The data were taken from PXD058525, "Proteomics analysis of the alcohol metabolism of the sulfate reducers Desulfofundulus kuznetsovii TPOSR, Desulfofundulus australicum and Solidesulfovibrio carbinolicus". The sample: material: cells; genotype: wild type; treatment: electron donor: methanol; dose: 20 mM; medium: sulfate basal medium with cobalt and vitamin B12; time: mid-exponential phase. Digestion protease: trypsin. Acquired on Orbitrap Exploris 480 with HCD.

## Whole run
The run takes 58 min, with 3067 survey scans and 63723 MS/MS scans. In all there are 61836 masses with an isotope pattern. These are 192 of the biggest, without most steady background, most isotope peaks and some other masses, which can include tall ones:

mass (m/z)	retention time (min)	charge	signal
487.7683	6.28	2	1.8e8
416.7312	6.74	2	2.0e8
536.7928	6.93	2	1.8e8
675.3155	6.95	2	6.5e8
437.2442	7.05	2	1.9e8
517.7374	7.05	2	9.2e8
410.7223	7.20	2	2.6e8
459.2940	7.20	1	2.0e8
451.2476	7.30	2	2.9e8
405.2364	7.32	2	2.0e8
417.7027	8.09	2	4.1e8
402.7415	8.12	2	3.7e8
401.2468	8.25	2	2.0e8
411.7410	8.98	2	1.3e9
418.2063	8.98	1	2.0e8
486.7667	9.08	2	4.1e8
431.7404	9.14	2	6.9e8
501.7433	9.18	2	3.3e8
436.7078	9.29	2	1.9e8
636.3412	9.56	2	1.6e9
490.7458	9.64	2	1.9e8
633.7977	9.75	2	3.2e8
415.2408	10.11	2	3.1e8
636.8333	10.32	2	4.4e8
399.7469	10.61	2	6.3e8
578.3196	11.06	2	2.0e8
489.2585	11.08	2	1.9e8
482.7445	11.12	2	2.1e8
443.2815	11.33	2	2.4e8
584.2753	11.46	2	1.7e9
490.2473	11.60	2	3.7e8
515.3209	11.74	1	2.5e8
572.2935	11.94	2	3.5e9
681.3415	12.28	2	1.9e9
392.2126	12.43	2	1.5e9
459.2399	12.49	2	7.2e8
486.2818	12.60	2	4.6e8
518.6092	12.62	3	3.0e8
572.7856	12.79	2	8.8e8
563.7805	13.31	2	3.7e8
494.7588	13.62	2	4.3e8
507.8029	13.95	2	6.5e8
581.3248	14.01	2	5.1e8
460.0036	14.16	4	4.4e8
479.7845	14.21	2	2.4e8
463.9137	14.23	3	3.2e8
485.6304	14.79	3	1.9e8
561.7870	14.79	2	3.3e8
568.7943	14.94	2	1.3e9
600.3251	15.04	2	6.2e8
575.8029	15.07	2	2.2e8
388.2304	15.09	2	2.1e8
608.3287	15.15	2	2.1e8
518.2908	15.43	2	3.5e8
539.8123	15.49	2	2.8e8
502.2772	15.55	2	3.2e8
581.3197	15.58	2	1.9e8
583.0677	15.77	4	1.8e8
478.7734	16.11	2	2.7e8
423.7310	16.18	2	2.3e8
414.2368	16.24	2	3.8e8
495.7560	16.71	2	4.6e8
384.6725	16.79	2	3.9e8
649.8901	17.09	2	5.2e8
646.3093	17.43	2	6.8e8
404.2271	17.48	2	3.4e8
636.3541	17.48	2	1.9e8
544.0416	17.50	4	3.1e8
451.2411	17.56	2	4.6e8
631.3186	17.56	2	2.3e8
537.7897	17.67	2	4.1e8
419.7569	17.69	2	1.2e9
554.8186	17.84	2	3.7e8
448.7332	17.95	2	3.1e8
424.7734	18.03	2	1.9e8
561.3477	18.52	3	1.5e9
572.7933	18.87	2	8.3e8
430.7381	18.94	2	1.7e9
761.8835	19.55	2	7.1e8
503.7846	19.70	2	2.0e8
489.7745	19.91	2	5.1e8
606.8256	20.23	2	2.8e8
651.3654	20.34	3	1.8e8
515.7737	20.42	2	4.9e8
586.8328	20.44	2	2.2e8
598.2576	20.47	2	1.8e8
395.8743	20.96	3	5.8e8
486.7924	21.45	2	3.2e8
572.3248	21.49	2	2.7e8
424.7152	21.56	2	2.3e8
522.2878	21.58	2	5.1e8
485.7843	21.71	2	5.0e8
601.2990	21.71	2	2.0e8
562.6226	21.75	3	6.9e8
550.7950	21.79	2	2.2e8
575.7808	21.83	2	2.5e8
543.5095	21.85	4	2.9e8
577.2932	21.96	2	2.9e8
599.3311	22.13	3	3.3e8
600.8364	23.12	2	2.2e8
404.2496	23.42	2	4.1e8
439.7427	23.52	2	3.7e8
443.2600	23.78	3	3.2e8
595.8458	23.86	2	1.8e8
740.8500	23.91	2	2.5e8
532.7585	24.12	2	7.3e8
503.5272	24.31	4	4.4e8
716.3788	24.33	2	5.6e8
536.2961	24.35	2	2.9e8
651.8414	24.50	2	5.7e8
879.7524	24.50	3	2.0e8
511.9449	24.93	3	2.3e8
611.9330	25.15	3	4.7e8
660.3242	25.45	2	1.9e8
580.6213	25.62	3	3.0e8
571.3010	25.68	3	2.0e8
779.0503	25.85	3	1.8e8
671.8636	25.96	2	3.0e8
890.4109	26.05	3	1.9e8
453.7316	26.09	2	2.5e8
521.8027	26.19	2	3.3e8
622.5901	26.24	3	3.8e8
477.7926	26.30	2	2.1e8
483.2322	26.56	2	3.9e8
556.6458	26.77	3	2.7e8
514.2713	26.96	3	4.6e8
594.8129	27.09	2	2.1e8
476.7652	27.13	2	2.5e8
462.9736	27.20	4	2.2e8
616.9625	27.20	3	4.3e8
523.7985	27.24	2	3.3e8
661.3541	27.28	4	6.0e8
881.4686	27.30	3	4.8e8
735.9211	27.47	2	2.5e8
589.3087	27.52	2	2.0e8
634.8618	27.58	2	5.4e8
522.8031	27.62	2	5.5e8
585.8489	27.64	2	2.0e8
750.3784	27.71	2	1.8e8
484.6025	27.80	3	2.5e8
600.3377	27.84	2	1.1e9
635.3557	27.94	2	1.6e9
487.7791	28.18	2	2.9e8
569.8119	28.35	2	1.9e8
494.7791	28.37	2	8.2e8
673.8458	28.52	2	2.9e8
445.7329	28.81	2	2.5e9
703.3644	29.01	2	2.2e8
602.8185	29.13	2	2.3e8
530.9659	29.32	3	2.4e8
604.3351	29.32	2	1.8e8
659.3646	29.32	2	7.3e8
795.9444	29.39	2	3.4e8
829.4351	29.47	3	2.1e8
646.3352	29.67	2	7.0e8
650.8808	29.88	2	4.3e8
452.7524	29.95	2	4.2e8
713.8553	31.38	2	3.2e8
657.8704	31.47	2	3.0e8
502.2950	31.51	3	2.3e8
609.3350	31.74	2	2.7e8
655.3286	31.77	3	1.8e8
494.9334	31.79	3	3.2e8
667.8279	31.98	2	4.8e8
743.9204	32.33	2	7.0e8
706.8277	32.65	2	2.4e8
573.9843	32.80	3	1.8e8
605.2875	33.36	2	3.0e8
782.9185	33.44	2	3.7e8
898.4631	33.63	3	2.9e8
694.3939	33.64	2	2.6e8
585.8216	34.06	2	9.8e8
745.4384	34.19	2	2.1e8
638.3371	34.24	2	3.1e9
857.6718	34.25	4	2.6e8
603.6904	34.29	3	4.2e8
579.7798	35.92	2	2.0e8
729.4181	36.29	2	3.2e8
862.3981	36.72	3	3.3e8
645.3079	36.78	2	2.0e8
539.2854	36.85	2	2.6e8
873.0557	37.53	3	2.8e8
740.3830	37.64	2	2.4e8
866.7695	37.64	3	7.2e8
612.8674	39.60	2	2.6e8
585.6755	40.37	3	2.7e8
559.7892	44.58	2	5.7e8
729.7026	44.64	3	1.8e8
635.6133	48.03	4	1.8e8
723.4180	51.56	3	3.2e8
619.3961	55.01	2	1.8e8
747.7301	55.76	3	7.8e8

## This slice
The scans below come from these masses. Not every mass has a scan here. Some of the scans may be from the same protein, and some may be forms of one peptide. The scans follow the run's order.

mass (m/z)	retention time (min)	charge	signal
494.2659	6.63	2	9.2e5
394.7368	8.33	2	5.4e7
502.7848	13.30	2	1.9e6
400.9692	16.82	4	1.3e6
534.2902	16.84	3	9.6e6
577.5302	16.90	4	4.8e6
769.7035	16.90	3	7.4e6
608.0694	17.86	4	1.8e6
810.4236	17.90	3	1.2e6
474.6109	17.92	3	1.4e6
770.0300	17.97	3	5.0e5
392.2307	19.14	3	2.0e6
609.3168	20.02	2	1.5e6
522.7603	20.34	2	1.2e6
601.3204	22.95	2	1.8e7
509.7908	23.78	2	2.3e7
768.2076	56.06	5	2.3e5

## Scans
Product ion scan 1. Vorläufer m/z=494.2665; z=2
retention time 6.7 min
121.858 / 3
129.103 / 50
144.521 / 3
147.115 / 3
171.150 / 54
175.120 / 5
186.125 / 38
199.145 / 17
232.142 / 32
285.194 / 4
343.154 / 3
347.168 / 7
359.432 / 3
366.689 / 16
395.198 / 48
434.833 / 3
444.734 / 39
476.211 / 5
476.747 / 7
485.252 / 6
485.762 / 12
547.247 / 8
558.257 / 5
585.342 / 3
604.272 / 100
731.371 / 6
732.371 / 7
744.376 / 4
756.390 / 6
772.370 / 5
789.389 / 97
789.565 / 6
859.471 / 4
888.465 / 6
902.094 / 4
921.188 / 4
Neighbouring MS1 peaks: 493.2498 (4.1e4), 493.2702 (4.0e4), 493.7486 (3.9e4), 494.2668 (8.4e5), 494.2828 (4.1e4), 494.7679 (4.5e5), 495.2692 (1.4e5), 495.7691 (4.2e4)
Fragment annotation: 175.120 y1 +R, 232.142 y2 +G, 347.168 y3 +D, 476.211 y4 +E, 547.247 y5 +A, 604.272 y6 +G, 732.371 y7 +K, 366.689 y7 2+, 789.389 y8 +G, 395.198 y8 2+, 888.465 y9 +V, 444.734 y9 2+, 199.145 b2 +VV, 756.390 b8, 772.370 y8-NH3, 171.150 a2, 186.125 int. GK, 285.194 int. VGK
Possible peptides: {"VVGKGAEDGR": "99%"}
Protein: Clp protease ClpC (C3Y92_06035, A0A4P6HI48, Solidesulfovibrio carbinolicus)

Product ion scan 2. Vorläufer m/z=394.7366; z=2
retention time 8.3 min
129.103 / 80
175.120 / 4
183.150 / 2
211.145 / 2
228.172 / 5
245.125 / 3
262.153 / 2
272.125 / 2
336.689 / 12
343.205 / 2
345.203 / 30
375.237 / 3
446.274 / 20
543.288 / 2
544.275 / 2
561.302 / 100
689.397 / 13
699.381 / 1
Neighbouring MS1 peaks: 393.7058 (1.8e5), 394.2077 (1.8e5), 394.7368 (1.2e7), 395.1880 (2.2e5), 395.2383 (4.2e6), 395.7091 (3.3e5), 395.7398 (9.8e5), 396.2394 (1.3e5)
Fragment annotation: 175.120 y1 +R, 262.153 y2 +S, 375.237 y3 +L, 446.274 y4 +A, 561.302 y5 +D, 689.397 y6 +K, 345.203 y6 2+, 228.172 b2 +VK, 245.125 y2-NH3, 543.288 y5-H2O, 544.275 y5-NH3, 336.689 y6-NH3 2+, 211.145 b2-NH3
Possible peptides: {"VKDALSR": "99%"}
Protein: Clp protease ClpC (C3Y92_06035, A0A4P6HI48, Solidesulfovibrio carbinolicus)

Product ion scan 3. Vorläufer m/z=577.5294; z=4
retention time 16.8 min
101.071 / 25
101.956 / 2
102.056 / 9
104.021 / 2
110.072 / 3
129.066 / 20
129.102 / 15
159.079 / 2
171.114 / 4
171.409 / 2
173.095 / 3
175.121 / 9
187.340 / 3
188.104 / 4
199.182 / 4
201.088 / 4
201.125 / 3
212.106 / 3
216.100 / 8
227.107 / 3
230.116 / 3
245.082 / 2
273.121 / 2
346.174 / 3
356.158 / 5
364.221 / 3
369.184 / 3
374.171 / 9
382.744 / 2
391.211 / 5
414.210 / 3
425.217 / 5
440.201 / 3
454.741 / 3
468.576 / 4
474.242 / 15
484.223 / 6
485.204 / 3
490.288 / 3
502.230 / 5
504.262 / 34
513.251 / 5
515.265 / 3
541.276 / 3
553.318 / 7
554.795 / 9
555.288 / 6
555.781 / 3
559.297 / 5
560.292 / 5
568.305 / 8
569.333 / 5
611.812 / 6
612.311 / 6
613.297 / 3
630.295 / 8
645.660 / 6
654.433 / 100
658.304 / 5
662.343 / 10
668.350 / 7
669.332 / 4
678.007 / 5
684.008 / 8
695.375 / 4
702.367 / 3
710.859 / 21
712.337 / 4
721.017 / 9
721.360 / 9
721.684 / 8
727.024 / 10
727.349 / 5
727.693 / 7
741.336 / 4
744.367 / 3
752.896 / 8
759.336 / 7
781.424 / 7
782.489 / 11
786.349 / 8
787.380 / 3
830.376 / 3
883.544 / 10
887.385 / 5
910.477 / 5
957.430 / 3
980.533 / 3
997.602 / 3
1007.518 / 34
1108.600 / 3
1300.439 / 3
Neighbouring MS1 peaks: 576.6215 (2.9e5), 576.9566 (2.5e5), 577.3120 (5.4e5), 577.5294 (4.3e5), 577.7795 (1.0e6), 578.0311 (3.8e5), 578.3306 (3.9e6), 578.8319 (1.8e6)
Fragment annotation: 175.121 y1 +R, 425.217 y3 +YS, 553.318 y4 +K, 668.350 y5 +D, 781.424 y6 +L, 391.211 y6 2+, 910.477 y7 +E, 1007.518 y8 +P, 504.262 y8 2+, 554.795 y9 2+ +T, 611.812 y10 2+ +N, 662.343 y11 2+ +T, 710.859 y12 2+ +P, 474.242 y12 3+, 645.660 y17 3+, 684.008 y18 3+ +D, 513.251 y18 4+, 727.024 y19 3+ +E, 129.066 b2 +GA, 786.349 b8, 887.385 b9 +T, 101.071 a2, 230.116 a3, 414.210 int. GRAE, 102.056 E immonium, 612.311 y10 2+ isotope
Possible peptides: {"GAEDGRAETPTNTPELDKYSR": "99%"}
Protein: Clp protease ClpC (C3Y92_06035, A0A4P6HI48, Solidesulfovibrio carbinolicus)
Further peaks fit a co-eluting peptide: ASNTQPALVVR, 2+, precursor 578.33. Ions: 159.079 b2, 273.121 b3, 374.171 b4, 502.230 b5, 654.433 y6, 782.489 y7, 883.544 y8

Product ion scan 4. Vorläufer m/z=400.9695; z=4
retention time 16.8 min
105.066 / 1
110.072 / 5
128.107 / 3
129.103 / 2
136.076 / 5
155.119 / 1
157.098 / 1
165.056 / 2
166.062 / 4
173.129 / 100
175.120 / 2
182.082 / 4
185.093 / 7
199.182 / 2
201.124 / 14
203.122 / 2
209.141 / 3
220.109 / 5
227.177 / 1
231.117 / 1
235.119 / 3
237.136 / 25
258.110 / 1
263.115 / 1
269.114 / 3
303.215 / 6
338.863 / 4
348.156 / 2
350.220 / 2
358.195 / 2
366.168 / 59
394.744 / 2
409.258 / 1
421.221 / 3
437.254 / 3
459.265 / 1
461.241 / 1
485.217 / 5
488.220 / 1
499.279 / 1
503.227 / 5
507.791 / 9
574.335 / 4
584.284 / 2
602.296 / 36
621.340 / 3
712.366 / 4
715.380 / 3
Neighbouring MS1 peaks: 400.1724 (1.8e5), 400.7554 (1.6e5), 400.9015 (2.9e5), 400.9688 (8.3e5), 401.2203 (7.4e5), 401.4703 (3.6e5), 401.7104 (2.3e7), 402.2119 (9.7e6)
Fragment annotation: 175.120 y1 +R, 303.215 y2 +K, 394.744 y6 2+, 459.265 y7 2+ +E, 507.791 y8 2+ +P, 338.863 y8 3+, 231.117 b2 +MV, 488.220 b5 +AGE, 499.279 y8-NH3 2+, 203.122 a2
Possible peptides: {"MVAGEVPETLRDKR": "90%"}
Protein: Clp protease ClpC (C3Y92_06035, A0A4P6HI48, Solidesulfovibrio carbinolicus)

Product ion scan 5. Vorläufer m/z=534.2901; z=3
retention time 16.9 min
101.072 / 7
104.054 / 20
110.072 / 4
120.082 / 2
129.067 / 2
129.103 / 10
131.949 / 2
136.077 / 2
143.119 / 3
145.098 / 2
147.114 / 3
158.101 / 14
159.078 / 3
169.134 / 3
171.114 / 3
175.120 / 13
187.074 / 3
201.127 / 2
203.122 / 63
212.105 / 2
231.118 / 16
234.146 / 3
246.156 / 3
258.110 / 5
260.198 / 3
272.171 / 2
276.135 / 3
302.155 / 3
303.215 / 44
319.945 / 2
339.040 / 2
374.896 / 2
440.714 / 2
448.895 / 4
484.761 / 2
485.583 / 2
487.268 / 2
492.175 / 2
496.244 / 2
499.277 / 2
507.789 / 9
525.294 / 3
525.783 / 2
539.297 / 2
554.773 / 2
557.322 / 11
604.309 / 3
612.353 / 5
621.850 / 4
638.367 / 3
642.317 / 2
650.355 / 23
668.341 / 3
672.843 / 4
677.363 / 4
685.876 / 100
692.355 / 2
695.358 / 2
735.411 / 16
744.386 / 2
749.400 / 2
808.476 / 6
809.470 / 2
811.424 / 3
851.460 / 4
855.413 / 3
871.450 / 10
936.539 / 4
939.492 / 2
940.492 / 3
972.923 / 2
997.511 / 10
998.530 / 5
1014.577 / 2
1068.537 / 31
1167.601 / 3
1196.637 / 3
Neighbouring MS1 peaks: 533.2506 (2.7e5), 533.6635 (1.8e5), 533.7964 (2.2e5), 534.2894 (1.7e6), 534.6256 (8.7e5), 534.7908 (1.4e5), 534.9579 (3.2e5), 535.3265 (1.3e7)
Same neutral mass as scan 4, at another charge and at about the same time. Shared peaks include scan 4's b2, y1, y2 and y8 2+.
Fragment annotation: 175.120 y1 +R, 303.215 y2 +K, 1014.577 y8, 507.789 y8 2+, 557.322 y9 2+ +V, 621.850 y10 2+ +E, 650.355 y11 2+ +G, 685.876 y12 2+ +A, 735.411 y13 2+ +V, 231.118 b2 +MV, 302.155 b3 +A, 499.277 y8-NH3 2+, 677.363 y12-NH3 2+, 203.122 a2, 101.072 int. AG-CO, 129.067 int. AG, 143.119 int. VA-CO, 159.078 int. GE-CO, 171.114 int. VA, 187.074 int. GE, 258.110 int. AGE, 104.054 M immonium
Possible peptides: {"MVAGEVPETLRDKR": "99%"}
Protein: Clp protease ClpC (C3Y92_06035, A0A4P6HI48, Solidesulfovibrio carbinolicus)

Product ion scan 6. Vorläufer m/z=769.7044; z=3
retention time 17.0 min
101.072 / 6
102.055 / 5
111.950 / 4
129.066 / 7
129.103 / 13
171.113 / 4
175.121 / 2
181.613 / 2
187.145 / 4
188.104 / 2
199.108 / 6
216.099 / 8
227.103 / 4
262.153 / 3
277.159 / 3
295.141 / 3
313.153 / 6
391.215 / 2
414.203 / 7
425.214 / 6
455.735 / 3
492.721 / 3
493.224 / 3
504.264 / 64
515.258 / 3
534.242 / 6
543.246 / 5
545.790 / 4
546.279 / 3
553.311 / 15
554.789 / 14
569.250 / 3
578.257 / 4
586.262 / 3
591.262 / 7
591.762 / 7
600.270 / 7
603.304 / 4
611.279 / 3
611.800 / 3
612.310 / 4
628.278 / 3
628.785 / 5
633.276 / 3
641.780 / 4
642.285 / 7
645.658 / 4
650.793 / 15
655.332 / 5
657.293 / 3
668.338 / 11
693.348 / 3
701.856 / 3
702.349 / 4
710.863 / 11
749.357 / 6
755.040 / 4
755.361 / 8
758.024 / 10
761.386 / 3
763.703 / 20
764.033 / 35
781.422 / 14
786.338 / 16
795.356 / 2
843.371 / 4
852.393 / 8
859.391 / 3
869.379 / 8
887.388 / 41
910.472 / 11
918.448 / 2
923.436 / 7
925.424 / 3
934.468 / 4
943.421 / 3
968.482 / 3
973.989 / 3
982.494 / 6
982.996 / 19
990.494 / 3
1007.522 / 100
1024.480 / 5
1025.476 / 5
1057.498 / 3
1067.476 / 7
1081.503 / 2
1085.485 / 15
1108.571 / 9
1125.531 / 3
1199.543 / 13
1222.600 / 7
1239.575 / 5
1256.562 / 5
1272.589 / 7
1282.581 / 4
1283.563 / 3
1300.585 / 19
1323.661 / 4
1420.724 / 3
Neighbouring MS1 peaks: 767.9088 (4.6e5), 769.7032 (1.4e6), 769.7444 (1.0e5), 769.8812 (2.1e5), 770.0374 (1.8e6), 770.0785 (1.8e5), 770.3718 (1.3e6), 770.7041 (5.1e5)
Same neutral mass as scan 3, at another charge and at about the same time. Recurring here: that scan's y6, y6 2+, y7, y8, y8 2+, y9 2+, y10 2+ and y12 2+.
Fragment annotation: 175.121 y1 +R, 262.153 y2 +S, 425.214 y3 +Y, 553.311 y4 +K, 277.159 y4 2+, 668.338 y5 +D, 781.422 y6 +L, 391.215 y6 2+, 910.472 y7 +E, 455.735 y7 2+, 1007.522 y8 +P, 504.264 y8 2+, 1108.571 y9 +T, 554.789 y9 2+, 1222.600 y10 +N, 611.800 y10 2+, 1323.661 y11 +T, 1420.724 y12 +P, 710.863 y12 2+, 761.386 y13 2+ +T, 1125.531 y20 2+, 129.066 b2 +GA, 586.262 b6, 657.293 b7 +A, 786.338 b8 +E, 887.388 b9 +T, 492.721 b10 2+ +P, 1085.485 b11 +T, 543.246 b11 2+, 1199.543 b12 +N, 600.270 b12 2+, 1300.585 b13 +T, 650.793 b13 2+, 990.494 y8-NH3, 545.790 y9-H2O 2+, 546.279 y9-NH3 2+, 603.304 y10-NH3 2+, 701.856 y12-H2O 2+, 702.349 y12-NH3 2+, 1081.503 y19-NH3 2+, 869.379 b9-H2O, 1067.476 b11-H2O, 534.242 b11-H2O 2+, 591.262 b12-H2O 2+, 591.762 b12-NH3 2+, 1282.581 b13-H2O, 1283.563 b13-NH3, 641.780 b13-H2O 2+, 642.285 b13-NH3 2+, 101.072 a2, 859.391 a9, 1057.498 a11, 1272.589 a13, 763.703 prec-H2O 3+, 764.033 prec-NH3 3+, 171.113 int. TP-CO, 188.104 int. TN-CO, 199.108 int. TP, 216.099 int. TN, 227.103 int. PE, 295.141 int. PTN-H2O, 313.153 int. PTN, 414.203 int. TPTN, 102.055 E immonium, 493.224 b10 2+ isotope
Possible peptides: {"GAEDGRAETPTNTPELDKYSR": "99%"}
Protein: Clp protease ClpC (C3Y92_06035, A0A4P6HI48, Solidesulfovibrio carbinolicus)

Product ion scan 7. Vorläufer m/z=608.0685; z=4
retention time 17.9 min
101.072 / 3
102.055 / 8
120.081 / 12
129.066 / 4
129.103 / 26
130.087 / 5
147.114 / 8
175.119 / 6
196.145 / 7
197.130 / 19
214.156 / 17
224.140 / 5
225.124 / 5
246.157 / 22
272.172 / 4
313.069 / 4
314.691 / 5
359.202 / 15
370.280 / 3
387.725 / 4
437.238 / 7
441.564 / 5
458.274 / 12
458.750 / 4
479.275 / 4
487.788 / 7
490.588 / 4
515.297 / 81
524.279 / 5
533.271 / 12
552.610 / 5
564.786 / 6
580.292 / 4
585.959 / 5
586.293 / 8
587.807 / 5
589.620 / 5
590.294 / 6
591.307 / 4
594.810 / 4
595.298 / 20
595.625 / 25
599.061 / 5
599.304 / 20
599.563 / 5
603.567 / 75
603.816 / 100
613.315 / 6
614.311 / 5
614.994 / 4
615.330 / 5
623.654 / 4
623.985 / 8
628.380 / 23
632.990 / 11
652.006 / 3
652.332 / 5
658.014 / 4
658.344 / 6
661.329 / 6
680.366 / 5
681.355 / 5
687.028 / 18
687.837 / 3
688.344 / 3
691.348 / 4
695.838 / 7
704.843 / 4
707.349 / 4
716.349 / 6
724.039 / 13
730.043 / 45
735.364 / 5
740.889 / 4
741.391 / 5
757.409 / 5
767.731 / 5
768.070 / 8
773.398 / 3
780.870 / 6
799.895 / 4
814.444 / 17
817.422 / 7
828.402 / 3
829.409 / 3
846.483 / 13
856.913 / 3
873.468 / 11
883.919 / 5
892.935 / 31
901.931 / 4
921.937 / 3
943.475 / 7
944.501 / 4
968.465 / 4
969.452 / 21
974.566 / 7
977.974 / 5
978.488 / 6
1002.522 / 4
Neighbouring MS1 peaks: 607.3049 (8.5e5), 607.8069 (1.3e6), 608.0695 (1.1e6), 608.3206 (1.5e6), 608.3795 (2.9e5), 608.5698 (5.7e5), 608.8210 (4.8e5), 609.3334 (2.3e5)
Fragment annotation: 175.119 y1 +R, 272.172 y2 +P, 359.202 y3 +S, 458.274 y4 +V, 515.297 y5 +G, 628.380 y6 +I, 314.691 y6 2+, 757.409 y7 +E, 814.444 y8 +G, 943.475 y9 +E, 658.344 y12 2+ +KPF, 614.994 y17 3+, 658.014 y18 3+ +E, 687.028 y19 3+ +S, 730.043 y20 3+ +E, 767.731 y21 3+ +I, 707.349 y13-NH3 2+, 224.140 b2-H2O, 225.124 b2-NH3, 613.315 b11-NH3 2+, 735.364 b13-NH3 2+, 799.895 b14-NH3 2+, 828.402 b15-NH3 2+, 892.935 b16-NH3 2+, 977.974 b18-NH3 2+, 101.072 a1, 214.156 a2, 603.567 prec-H2O 4+, 603.816 prec-NH3 4+, 102.055 E immonium, 120.081 F immonium, 615.330 y17 3+ isotope, 768.070 y21 3+ isotope
Possible peptides: {"QIESEAKRGDKPFEGEIGVSPR": "99%"}
Protein: Clp protease ClpC (C3Y92_06035, A0A4P6HI48, Solidesulfovibrio carbinolicus)

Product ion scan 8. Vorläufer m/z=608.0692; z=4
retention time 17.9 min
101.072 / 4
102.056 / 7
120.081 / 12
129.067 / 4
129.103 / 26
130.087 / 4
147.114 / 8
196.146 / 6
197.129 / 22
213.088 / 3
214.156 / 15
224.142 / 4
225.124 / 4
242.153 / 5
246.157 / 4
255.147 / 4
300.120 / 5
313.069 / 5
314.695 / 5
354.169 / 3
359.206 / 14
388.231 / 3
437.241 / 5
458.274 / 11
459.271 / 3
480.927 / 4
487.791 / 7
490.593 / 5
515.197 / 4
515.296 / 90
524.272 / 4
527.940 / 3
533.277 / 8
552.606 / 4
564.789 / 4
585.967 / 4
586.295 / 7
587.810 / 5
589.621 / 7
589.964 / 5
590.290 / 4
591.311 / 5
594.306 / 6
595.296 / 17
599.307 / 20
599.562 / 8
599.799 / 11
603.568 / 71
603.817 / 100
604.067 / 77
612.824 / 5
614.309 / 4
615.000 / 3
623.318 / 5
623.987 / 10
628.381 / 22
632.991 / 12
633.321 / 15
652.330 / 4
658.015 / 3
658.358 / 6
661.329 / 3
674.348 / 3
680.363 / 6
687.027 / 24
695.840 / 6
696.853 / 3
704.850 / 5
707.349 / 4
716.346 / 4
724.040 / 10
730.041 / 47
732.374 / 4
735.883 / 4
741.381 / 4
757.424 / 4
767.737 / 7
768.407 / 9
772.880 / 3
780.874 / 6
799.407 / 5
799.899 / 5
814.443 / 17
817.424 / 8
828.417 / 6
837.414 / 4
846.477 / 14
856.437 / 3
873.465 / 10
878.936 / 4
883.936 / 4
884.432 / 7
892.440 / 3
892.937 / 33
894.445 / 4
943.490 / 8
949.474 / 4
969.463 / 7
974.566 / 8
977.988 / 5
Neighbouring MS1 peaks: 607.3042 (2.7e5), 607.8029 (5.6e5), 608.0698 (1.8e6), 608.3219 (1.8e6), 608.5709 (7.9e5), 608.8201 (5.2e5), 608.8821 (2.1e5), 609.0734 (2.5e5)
Same precursor as scan 7 and at about the same time. Shared peaks include scan 7's y8, y9, y12 2+, y17 3+, y18 3+, y19 3+, y20 3+ and y21 3+.
Fragment annotation: 359.206 y3 +SPR, 458.274 y4 +V, 515.296 y5 +G, 628.381 y6 +I, 314.695 y6 2+, 757.424 y7 +E, 814.443 y8 +G, 943.490 y9 +E, 594.306 y11 2+ +PF, 658.358 y12 2+ +K, 615.000 y17 3+, 658.015 y18 3+ +E, 687.027 y19 3+ +S, 730.041 y20 3+ +E, 767.737 y21 3+ +I, 242.153 b2 +QI, 255.147 y2-NH3, 707.349 y13-NH3 2+, 224.142 b2-H2O, 225.124 b2-NH3, 354.169 b3-NH3, 612.824 b11-H2O 2+, 799.407 b14-H2O 2+, 799.899 b14-NH3 2+, 828.417 b15-NH3 2+, 892.440 b16-H2O 2+, 892.937 b16-NH3 2+, 949.474 b17-NH3 2+, 977.988 b18-NH3 2+, 101.072 a1, 214.156 a2, 603.568 prec-H2O 4+, 603.817 prec-NH3 4+, 102.056 E immonium, 120.081 F immonium, 604.067 prec-NH3 4+ isotope
Possible peptides: {"QIESEAKRGDKPFEGEIGVSPR": "99%"}
Protein: Clp protease ClpC (C3Y92_06035, A0A4P6HI48, Solidesulfovibrio carbinolicus)

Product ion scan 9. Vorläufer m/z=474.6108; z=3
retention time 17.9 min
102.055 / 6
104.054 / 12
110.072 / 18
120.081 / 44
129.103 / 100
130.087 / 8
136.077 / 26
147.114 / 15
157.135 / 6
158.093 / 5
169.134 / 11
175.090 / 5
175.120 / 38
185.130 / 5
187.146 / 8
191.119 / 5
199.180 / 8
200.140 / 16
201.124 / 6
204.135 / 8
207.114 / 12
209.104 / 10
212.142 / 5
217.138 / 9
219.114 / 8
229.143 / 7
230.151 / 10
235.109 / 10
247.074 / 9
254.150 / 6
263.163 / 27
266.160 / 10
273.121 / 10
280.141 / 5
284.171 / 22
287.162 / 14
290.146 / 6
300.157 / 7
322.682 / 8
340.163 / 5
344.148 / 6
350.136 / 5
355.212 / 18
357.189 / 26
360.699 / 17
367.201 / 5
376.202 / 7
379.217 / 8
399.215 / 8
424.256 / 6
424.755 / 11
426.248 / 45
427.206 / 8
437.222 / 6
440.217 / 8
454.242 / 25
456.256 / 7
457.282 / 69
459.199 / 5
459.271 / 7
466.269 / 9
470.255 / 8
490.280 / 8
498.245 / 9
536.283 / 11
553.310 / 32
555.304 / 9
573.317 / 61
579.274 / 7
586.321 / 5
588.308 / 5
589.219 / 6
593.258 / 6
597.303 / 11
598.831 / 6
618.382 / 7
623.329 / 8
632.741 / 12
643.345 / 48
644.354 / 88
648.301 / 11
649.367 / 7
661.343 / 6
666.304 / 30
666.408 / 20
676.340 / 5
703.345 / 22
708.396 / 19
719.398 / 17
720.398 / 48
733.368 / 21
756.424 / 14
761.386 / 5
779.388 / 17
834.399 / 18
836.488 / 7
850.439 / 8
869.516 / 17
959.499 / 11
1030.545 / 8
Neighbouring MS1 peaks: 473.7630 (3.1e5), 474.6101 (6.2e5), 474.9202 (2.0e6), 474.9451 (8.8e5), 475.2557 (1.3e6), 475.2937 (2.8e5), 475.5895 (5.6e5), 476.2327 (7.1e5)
Fragment annotation: 147.114 y1 +K, 204.135 y2 +G, 457.282 y5 +PGV, 229.143 y5 2+, 586.321 y6 +E, 643.345 y7 +G, 756.424 y8 +I, 869.516 y9 +L, 357.189 b3 +KNN, 454.242 b4 +P, 553.310 b5 +V, 836.488 b8 +LIG, 129.103 y1-H2O, 130.087 y1-NH3, 426.248 y9-H2O 2+, 340.163 b3-NH3, 437.222 b4-NH3, 219.114 b4-NH3 2+, 536.283 b5-NH3, 649.367 b6-NH3, 254.150 int. PGV, 300.157 int. IGE, 424.256 int. NPVL, 102.055 E immonium
Possible peptides: {"KNNPVLIGEPGVGK": "99%"}
Protein: Clp protease ClpC (C3Y92_06035, A0A4P6HI48, Solidesulfovibrio carbinolicus)
Further peaks fit a co-eluting peptide: TKYADSLAFAAHK, 3+, precursor 474.92. Ions: 230.151 b2, 284.171 y2, 355.212 y3, 573.317 y5, 644.354 y6, 850.439 b8, 959.499 y9

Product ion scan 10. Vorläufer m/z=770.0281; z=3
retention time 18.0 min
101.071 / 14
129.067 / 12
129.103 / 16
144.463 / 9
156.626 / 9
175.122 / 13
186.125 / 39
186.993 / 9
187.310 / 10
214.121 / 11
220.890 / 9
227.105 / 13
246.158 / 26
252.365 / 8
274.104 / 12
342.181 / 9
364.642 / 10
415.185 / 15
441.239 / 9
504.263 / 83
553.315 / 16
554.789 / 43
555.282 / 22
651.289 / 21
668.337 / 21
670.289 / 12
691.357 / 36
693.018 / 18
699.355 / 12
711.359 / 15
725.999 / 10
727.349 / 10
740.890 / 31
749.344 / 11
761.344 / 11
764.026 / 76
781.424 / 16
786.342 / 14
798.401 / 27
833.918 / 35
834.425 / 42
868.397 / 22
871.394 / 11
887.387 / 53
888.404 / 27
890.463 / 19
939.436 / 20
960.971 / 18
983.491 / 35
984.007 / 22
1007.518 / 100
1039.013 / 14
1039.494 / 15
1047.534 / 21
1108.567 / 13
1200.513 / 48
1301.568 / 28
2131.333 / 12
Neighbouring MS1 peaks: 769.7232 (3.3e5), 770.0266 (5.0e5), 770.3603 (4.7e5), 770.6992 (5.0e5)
Relative to scan 6, the neutral mass is about 0.97 Da heavier. Recurring here: scan 6's y1, y4, y5, y6, y8, y8 2+, y9 and y9 2+. Moved by the same mass, divided by the ion's charge: that scan's b12 to 1200.513, b13 to 1301.568, b13 2+ to 651.289, y12 2+ to 711.359.
Fragment annotation: 175.122 y1 +R, 553.315 y4 +KYS, 668.337 y5 +D, 781.424 y6 +L, 1007.518 y8 +PE, 504.263 y8 2+, 1108.567 y9 +T, 554.789 y9 2+, 711.359 y12 2+ +PTN(+0.98), 727.349 y19 3+, 129.067 b2 +GA, 786.342 b8, 887.387 b9 +T, 1200.513 b12 +PTN(+0.98), 1301.568 b13 +T, 651.289 b13 2+, 101.071 a2, 764.026 prec-H2O 3+, 227.105 int. PE, 415.185 int. TPTN(+0.98), 441.239 int. TPEL
Possible peptides: {"GAEDGRAETPTN(+0.98)TPELDKYSR": "90%"}
Protein: Clp protease ClpC (C3Y92_06035, A0A4P6HI48, Solidesulfovibrio carbinolicus)

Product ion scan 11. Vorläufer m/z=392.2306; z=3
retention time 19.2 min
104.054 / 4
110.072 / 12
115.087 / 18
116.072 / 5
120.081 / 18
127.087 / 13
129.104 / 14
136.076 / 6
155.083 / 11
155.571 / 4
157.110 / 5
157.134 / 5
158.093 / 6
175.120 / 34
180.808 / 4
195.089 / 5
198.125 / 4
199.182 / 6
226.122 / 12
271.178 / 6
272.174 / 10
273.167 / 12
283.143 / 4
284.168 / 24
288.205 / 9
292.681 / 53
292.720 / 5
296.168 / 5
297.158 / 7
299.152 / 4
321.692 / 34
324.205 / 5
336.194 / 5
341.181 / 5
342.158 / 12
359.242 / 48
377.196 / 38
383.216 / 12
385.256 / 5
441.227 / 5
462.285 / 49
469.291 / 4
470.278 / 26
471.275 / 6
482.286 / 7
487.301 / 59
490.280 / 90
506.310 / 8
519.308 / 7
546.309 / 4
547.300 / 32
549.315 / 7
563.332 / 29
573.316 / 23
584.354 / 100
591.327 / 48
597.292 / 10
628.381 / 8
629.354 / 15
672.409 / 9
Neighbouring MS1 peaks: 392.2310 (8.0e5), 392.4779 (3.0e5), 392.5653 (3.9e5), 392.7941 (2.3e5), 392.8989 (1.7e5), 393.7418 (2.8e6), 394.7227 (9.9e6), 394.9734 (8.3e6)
Fragment annotation: 175.120 y1 +R, 288.205 y2 +L, 359.242 y3 +A, 487.301 y4 +Q, 584.354 y5 +P, 292.681 y5 2+, 377.196 b3 +RYG, 490.280 b4 +L, 591.327 b5 +T, 296.168 b5 2+, 157.110 y1-H2O, 158.093 y1-NH3, 271.178 y2-NH3, 469.291 y4-H2O, 470.278 y4-NH3, 284.168 y5-NH3 2+, 573.316 b5-H2O, 462.285 a4, 563.332 a5, 198.125 int. PQ-CO, 226.122 int. PQ, 297.158 int. PQA, 136.076 Y immonium
Possible peptides: {"RYGLTPQALR": "99%"}
Protein: Clp protease ClpC (C3Y92_06035, A0A4P6HI48, Solidesulfovibrio carbinolicus)

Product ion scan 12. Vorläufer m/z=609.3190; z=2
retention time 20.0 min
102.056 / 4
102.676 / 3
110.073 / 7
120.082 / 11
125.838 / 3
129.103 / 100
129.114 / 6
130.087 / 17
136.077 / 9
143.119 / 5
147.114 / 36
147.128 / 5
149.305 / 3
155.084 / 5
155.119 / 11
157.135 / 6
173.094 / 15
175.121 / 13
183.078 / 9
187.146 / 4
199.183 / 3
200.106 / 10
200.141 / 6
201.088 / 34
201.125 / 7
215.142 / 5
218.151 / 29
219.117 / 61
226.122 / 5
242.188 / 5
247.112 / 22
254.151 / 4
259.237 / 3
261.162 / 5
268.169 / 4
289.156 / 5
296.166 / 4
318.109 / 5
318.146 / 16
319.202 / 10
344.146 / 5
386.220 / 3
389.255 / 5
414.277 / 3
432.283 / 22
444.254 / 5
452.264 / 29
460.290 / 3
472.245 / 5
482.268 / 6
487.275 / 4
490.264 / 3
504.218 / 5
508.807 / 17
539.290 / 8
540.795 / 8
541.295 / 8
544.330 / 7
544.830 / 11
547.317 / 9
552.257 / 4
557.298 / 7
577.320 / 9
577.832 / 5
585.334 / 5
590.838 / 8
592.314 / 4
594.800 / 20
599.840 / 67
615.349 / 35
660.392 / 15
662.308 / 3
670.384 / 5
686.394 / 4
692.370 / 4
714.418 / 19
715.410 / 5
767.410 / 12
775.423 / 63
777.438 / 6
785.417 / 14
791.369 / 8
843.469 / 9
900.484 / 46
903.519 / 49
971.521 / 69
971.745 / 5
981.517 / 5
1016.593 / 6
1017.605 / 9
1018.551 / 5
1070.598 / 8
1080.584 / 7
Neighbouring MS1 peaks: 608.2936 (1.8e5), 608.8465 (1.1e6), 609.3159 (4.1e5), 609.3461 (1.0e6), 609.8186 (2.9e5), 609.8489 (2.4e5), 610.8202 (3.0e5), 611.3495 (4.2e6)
Fragment annotation: 175.121 y1 +R, 389.255 y3 +TL, 615.349 y5 +PE, 714.418 y6 +V, 843.469 y7 +E, 900.484 y8 +G, 971.521 y9 +A, 1070.598 y10 +V, 247.112 b2 +M(+15.99)V, 318.146 b3 +A, 504.218 b5 +GE, 254.151 b3-CH4SO, 539.290 b6-CH4SO, 219.117 a2, 577.320 prec-CH4SO 2+, 102.056 E immonium, 129.114 R immonium
Possible peptides: {"M(+15.99)VAGEVPETLR": "99%"}
Protein: Clp protease ClpC (C3Y92_06035, A0A4P6HI48, Solidesulfovibrio carbinolicus)

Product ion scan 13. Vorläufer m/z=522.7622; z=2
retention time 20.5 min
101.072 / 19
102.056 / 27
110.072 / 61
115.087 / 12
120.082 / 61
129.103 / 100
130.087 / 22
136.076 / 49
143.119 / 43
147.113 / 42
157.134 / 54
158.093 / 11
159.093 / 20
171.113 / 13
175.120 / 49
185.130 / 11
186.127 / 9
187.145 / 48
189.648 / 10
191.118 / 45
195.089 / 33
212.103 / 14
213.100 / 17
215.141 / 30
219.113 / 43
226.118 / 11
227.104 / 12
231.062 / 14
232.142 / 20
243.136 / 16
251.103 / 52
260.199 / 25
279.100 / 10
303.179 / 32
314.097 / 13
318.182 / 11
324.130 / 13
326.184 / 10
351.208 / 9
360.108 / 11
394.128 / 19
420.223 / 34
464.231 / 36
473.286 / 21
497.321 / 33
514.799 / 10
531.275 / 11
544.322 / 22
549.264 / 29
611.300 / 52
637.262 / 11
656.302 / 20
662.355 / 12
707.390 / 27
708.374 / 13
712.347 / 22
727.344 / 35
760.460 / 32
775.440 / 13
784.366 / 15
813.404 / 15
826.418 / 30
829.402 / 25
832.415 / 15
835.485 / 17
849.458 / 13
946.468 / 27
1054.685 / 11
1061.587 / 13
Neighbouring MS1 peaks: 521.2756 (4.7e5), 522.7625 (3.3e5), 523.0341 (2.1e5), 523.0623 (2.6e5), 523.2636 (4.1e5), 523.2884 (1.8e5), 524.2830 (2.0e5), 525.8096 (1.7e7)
Fragment annotation: 213.100 y2 +GH, 326.184 y3 +L, 656.302 y6 +SNE, 727.344 y7 +A, 826.418 y8 +V, 219.113 b2 +AF, 318.182 b3 +V, 832.415 b8, 195.089 y2-H2O, 191.118 a2, 102.056 E immonium, 110.072 H immonium, 120.082 F immonium
Possible peptides: {"AFVASNELGH": "65%"}
Protein: Clp protease ClpC (C3Y92_06035, A0A4P6HI48, Solidesulfovibrio carbinolicus), if the peptide is right

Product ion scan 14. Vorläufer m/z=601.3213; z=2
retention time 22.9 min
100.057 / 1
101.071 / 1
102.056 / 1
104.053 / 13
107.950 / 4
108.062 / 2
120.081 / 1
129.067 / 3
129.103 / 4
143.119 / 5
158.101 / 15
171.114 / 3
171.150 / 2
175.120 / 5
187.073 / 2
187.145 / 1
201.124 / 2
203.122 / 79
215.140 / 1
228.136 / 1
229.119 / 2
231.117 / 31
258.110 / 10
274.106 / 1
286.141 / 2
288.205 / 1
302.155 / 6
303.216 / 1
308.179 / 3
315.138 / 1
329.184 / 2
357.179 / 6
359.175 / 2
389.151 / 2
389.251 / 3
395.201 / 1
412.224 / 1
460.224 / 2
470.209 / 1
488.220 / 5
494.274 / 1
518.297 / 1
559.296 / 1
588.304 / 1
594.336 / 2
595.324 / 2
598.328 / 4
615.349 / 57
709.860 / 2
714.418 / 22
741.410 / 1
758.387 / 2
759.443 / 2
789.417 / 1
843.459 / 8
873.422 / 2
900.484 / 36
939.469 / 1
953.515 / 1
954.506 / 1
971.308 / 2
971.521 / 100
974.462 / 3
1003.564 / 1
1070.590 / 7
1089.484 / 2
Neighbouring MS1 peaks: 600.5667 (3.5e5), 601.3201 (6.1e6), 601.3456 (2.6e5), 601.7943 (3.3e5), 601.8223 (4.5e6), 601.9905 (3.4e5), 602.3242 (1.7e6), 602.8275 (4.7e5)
Compared with scan 12, the neutral mass is about 16.00 Da lighter. Recurring here: scan 12's y1, y3, y5, y6, y7, y8, y9 and y10. Shifted by that mass: scan 12's b2 to 231.117, b3 to 302.155, b5 to 488.220.
Fragment annotation: 175.120 y1 +R, 288.205 y2 +L, 389.251 y3 +T, 518.297 y4 +E, 615.349 y5 +P, 308.179 y5 2+, 714.418 y6 +V, 843.459 y7 +E, 900.484 y8 +G, 971.521 y9 +A, 1070.590 y10 +V, 231.117 b2 +MV, 302.155 b3 +A, 359.175 b4 +G, 488.220 b5 +E, 598.328 y5-NH3, 953.515 y9-H2O, 470.209 b5-H2O, 203.122 a2, 460.224 a5, 101.071 int. AG-CO, 129.067 int. AG, 143.119 int. VA-CO, 171.114 int. VA, 187.073 int. GE, 187.145 int. TL-CO, 201.124 int. EV-CO, 215.140 int. TL, 228.136 int. VAG, 229.119 int. EV, 258.110 int. AGE, 286.141 int. GEV, 357.179 int. VAGE, 102.056 E immonium, 104.053 M immonium
Possible peptides: {"MVAGEVPETLR": "99%"}
Protein: Clp protease ClpC (C3Y92_06035, A0A4P6HI48, Solidesulfovibrio carbinolicus)

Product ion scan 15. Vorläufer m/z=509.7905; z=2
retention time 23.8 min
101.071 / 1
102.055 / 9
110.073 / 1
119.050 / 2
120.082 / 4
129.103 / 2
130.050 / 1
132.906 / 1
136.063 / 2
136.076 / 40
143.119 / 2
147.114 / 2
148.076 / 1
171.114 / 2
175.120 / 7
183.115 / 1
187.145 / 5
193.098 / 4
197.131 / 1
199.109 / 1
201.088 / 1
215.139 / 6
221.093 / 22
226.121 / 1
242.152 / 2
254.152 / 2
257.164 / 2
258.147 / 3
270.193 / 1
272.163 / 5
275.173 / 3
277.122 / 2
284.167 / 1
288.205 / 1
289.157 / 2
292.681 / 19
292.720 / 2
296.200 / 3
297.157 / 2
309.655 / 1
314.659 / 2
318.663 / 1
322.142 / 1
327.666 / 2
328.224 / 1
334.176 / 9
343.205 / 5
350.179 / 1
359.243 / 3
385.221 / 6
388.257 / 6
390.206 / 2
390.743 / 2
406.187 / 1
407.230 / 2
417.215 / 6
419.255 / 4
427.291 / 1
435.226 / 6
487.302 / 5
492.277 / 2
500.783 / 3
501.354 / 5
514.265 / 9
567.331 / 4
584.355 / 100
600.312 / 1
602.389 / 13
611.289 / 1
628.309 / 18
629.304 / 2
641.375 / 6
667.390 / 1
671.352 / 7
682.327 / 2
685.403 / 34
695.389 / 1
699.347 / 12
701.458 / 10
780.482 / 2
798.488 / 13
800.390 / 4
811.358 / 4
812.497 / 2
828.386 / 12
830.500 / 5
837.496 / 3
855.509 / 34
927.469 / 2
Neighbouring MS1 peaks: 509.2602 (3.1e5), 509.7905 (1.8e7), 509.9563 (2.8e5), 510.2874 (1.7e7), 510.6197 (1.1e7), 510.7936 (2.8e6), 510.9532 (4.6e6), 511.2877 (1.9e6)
Relative to scan 11, the neutral mass is about 156.10 Da lighter. Recurring here: that scan's y1, y2, y3, y4, y5 and y5 2+. Shifted by that mass: that scan's b3 to 221.093 (b2 here), b4 to 334.176 (b3 here), b5 to 435.226 (b4 here).
Fragment annotation: 175.120 y1 +R, 288.205 y2 +L, 359.243 y3 +A, 487.302 y4 +Q, 584.355 y5 +P, 292.681 y5 2+, 685.403 y6 +T, 343.205 y6 2+, 798.488 y7 +L, 855.509 y8 +G, 221.093 b2 +YG, 334.176 b3 +L, 435.226 b4 +T, 270.193 y2-H2O, 567.331 y5-NH3, 284.167 y5-NH3 2+, 667.390 y6-H2O, 780.482 y7-H2O, 390.743 y7-H2O 2+, 837.496 y8-H2O, 419.255 y8-H2O 2+, 417.215 b4-H2O, 514.265 b5-H2O, 193.098 a2, 407.230 a4, 500.783 prec-H2O 2+, 143.119 int. GL-CO, 171.114 int. GL, 187.145 int. LT-CO, 197.131 int. LT-H2O, 199.109 int. TP, 215.139 int. LT, 226.121 int. PQ, 254.152 int. GLT-H2O, 272.163 int. GLT, 297.157 int. PQA, 101.071 Q immonium, 136.076 Y immonium
Possible peptides: {"YGLTPQALR": "99%"}
Protein: Clp protease ClpC (C3Y92_06035, A0A4P6HI48, Solidesulfovibrio carbinolicus)

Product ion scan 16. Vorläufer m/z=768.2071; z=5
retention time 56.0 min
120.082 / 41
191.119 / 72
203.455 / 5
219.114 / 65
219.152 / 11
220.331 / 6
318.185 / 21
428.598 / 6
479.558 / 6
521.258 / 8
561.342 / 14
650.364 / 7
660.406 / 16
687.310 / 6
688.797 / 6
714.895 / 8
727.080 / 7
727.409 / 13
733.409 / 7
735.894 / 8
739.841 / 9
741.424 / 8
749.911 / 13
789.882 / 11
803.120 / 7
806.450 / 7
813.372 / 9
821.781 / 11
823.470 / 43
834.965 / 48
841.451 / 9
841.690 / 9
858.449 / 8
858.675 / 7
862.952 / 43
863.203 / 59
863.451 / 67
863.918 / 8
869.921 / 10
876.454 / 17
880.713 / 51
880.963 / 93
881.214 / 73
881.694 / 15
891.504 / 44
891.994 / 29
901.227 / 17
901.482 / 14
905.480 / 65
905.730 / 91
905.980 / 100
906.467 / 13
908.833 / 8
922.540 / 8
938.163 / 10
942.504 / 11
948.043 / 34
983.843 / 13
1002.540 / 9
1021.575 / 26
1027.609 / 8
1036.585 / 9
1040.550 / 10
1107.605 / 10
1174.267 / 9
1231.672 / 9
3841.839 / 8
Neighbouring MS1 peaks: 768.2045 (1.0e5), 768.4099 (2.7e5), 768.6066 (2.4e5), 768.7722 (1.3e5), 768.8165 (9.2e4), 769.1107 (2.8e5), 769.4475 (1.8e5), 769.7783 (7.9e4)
Fragment annotation: 749.911 y14 2+, 806.450 y15 2+ +L, 834.965 y16 2+ +G, 891.504 y17 2+ +I, 948.043 y18 2+ +L, 1021.575 y19 2+ +F, 727.080 y20 3+ +H, 1231.672 y23 2+ +GPE, 908.833 y25 3+ +YV, 1002.540 y28 3+ +GHS, 219.114 b2 +AF, 318.185 b3 +V, 191.119 a2, 120.082 F immonium, 727.409 y20 3+ isotope
Possible peptides: {"AFVASNELGHSYVGPEHFLIGLAEEGEGLAANLLRR": "90%"}
Protein: Clp protease ClpC (C3Y92_06035, A0A4P6HI48, Solidesulfovibrio carbinolicus)

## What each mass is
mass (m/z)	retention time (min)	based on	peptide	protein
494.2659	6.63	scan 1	VVGKGAEDGR	Clp protease ClpC (A0A4P6HI48)
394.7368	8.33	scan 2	VKDALSR	Clp protease ClpC (A0A4P6HI48)
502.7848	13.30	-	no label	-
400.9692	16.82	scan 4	MVAGEVPETLRDKR	Clp protease ClpC (A0A4P6HI48)
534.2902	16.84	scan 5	MVAGEVPETLRDKR	Clp protease ClpC (A0A4P6HI48)
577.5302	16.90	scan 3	GAEDGRAETPTNTPELDKYSR	Clp protease ClpC (A0A4P6HI48)
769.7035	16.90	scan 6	GAEDGRAETPTNTPELDKYSR	Clp protease ClpC (A0A4P6HI48)
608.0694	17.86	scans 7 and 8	QIESEAKRGDKPFEGEIGVSPR	Clp protease ClpC (A0A4P6HI48)
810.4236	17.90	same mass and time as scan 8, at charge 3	QIESEAKRGDKPFEGEIGVSPR	Clp protease ClpC (A0A4P6HI48)
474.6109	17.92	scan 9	KNNPVLIGEPGVGK	Clp protease ClpC (A0A4P6HI48)
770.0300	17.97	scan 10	GAEDGRAETPTN(+0.98)TPELDKYSR	Clp protease ClpC (A0A4P6HI48)
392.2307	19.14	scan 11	RYGLTPQALR	Clp protease ClpC (A0A4P6HI48)
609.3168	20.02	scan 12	M(+15.99)VAGEVPETLR	Clp protease ClpC (A0A4P6HI48)
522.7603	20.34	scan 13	AFVASNELGH (uncertain)	Clp protease ClpC (A0A4P6HI48), if the peptide is right
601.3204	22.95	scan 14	MVAGEVPETLR	Clp protease ClpC (A0A4P6HI48)
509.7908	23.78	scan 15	YGLTPQALR	Clp protease ClpC (A0A4P6HI48)
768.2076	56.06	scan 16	AFVASNELGHSYVGPEHFLIGLAEEGEGLAANLLRR	Clp protease ClpC (A0A4P6HI48)

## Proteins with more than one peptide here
- Scans 1, 2, 3, 4, 5, 6, 7, 8, 9, 10, 11, 12, 14, 15 and 16: 10 peptides of Clp protease ClpC (C3Y92_06035, A0A4P6HI48, Solidesulfovibrio carbinolicus). These scans cover residues 167-240, 246-270, 303-316 and 327-340 of its 949 residues. Scan 13 may belong here too.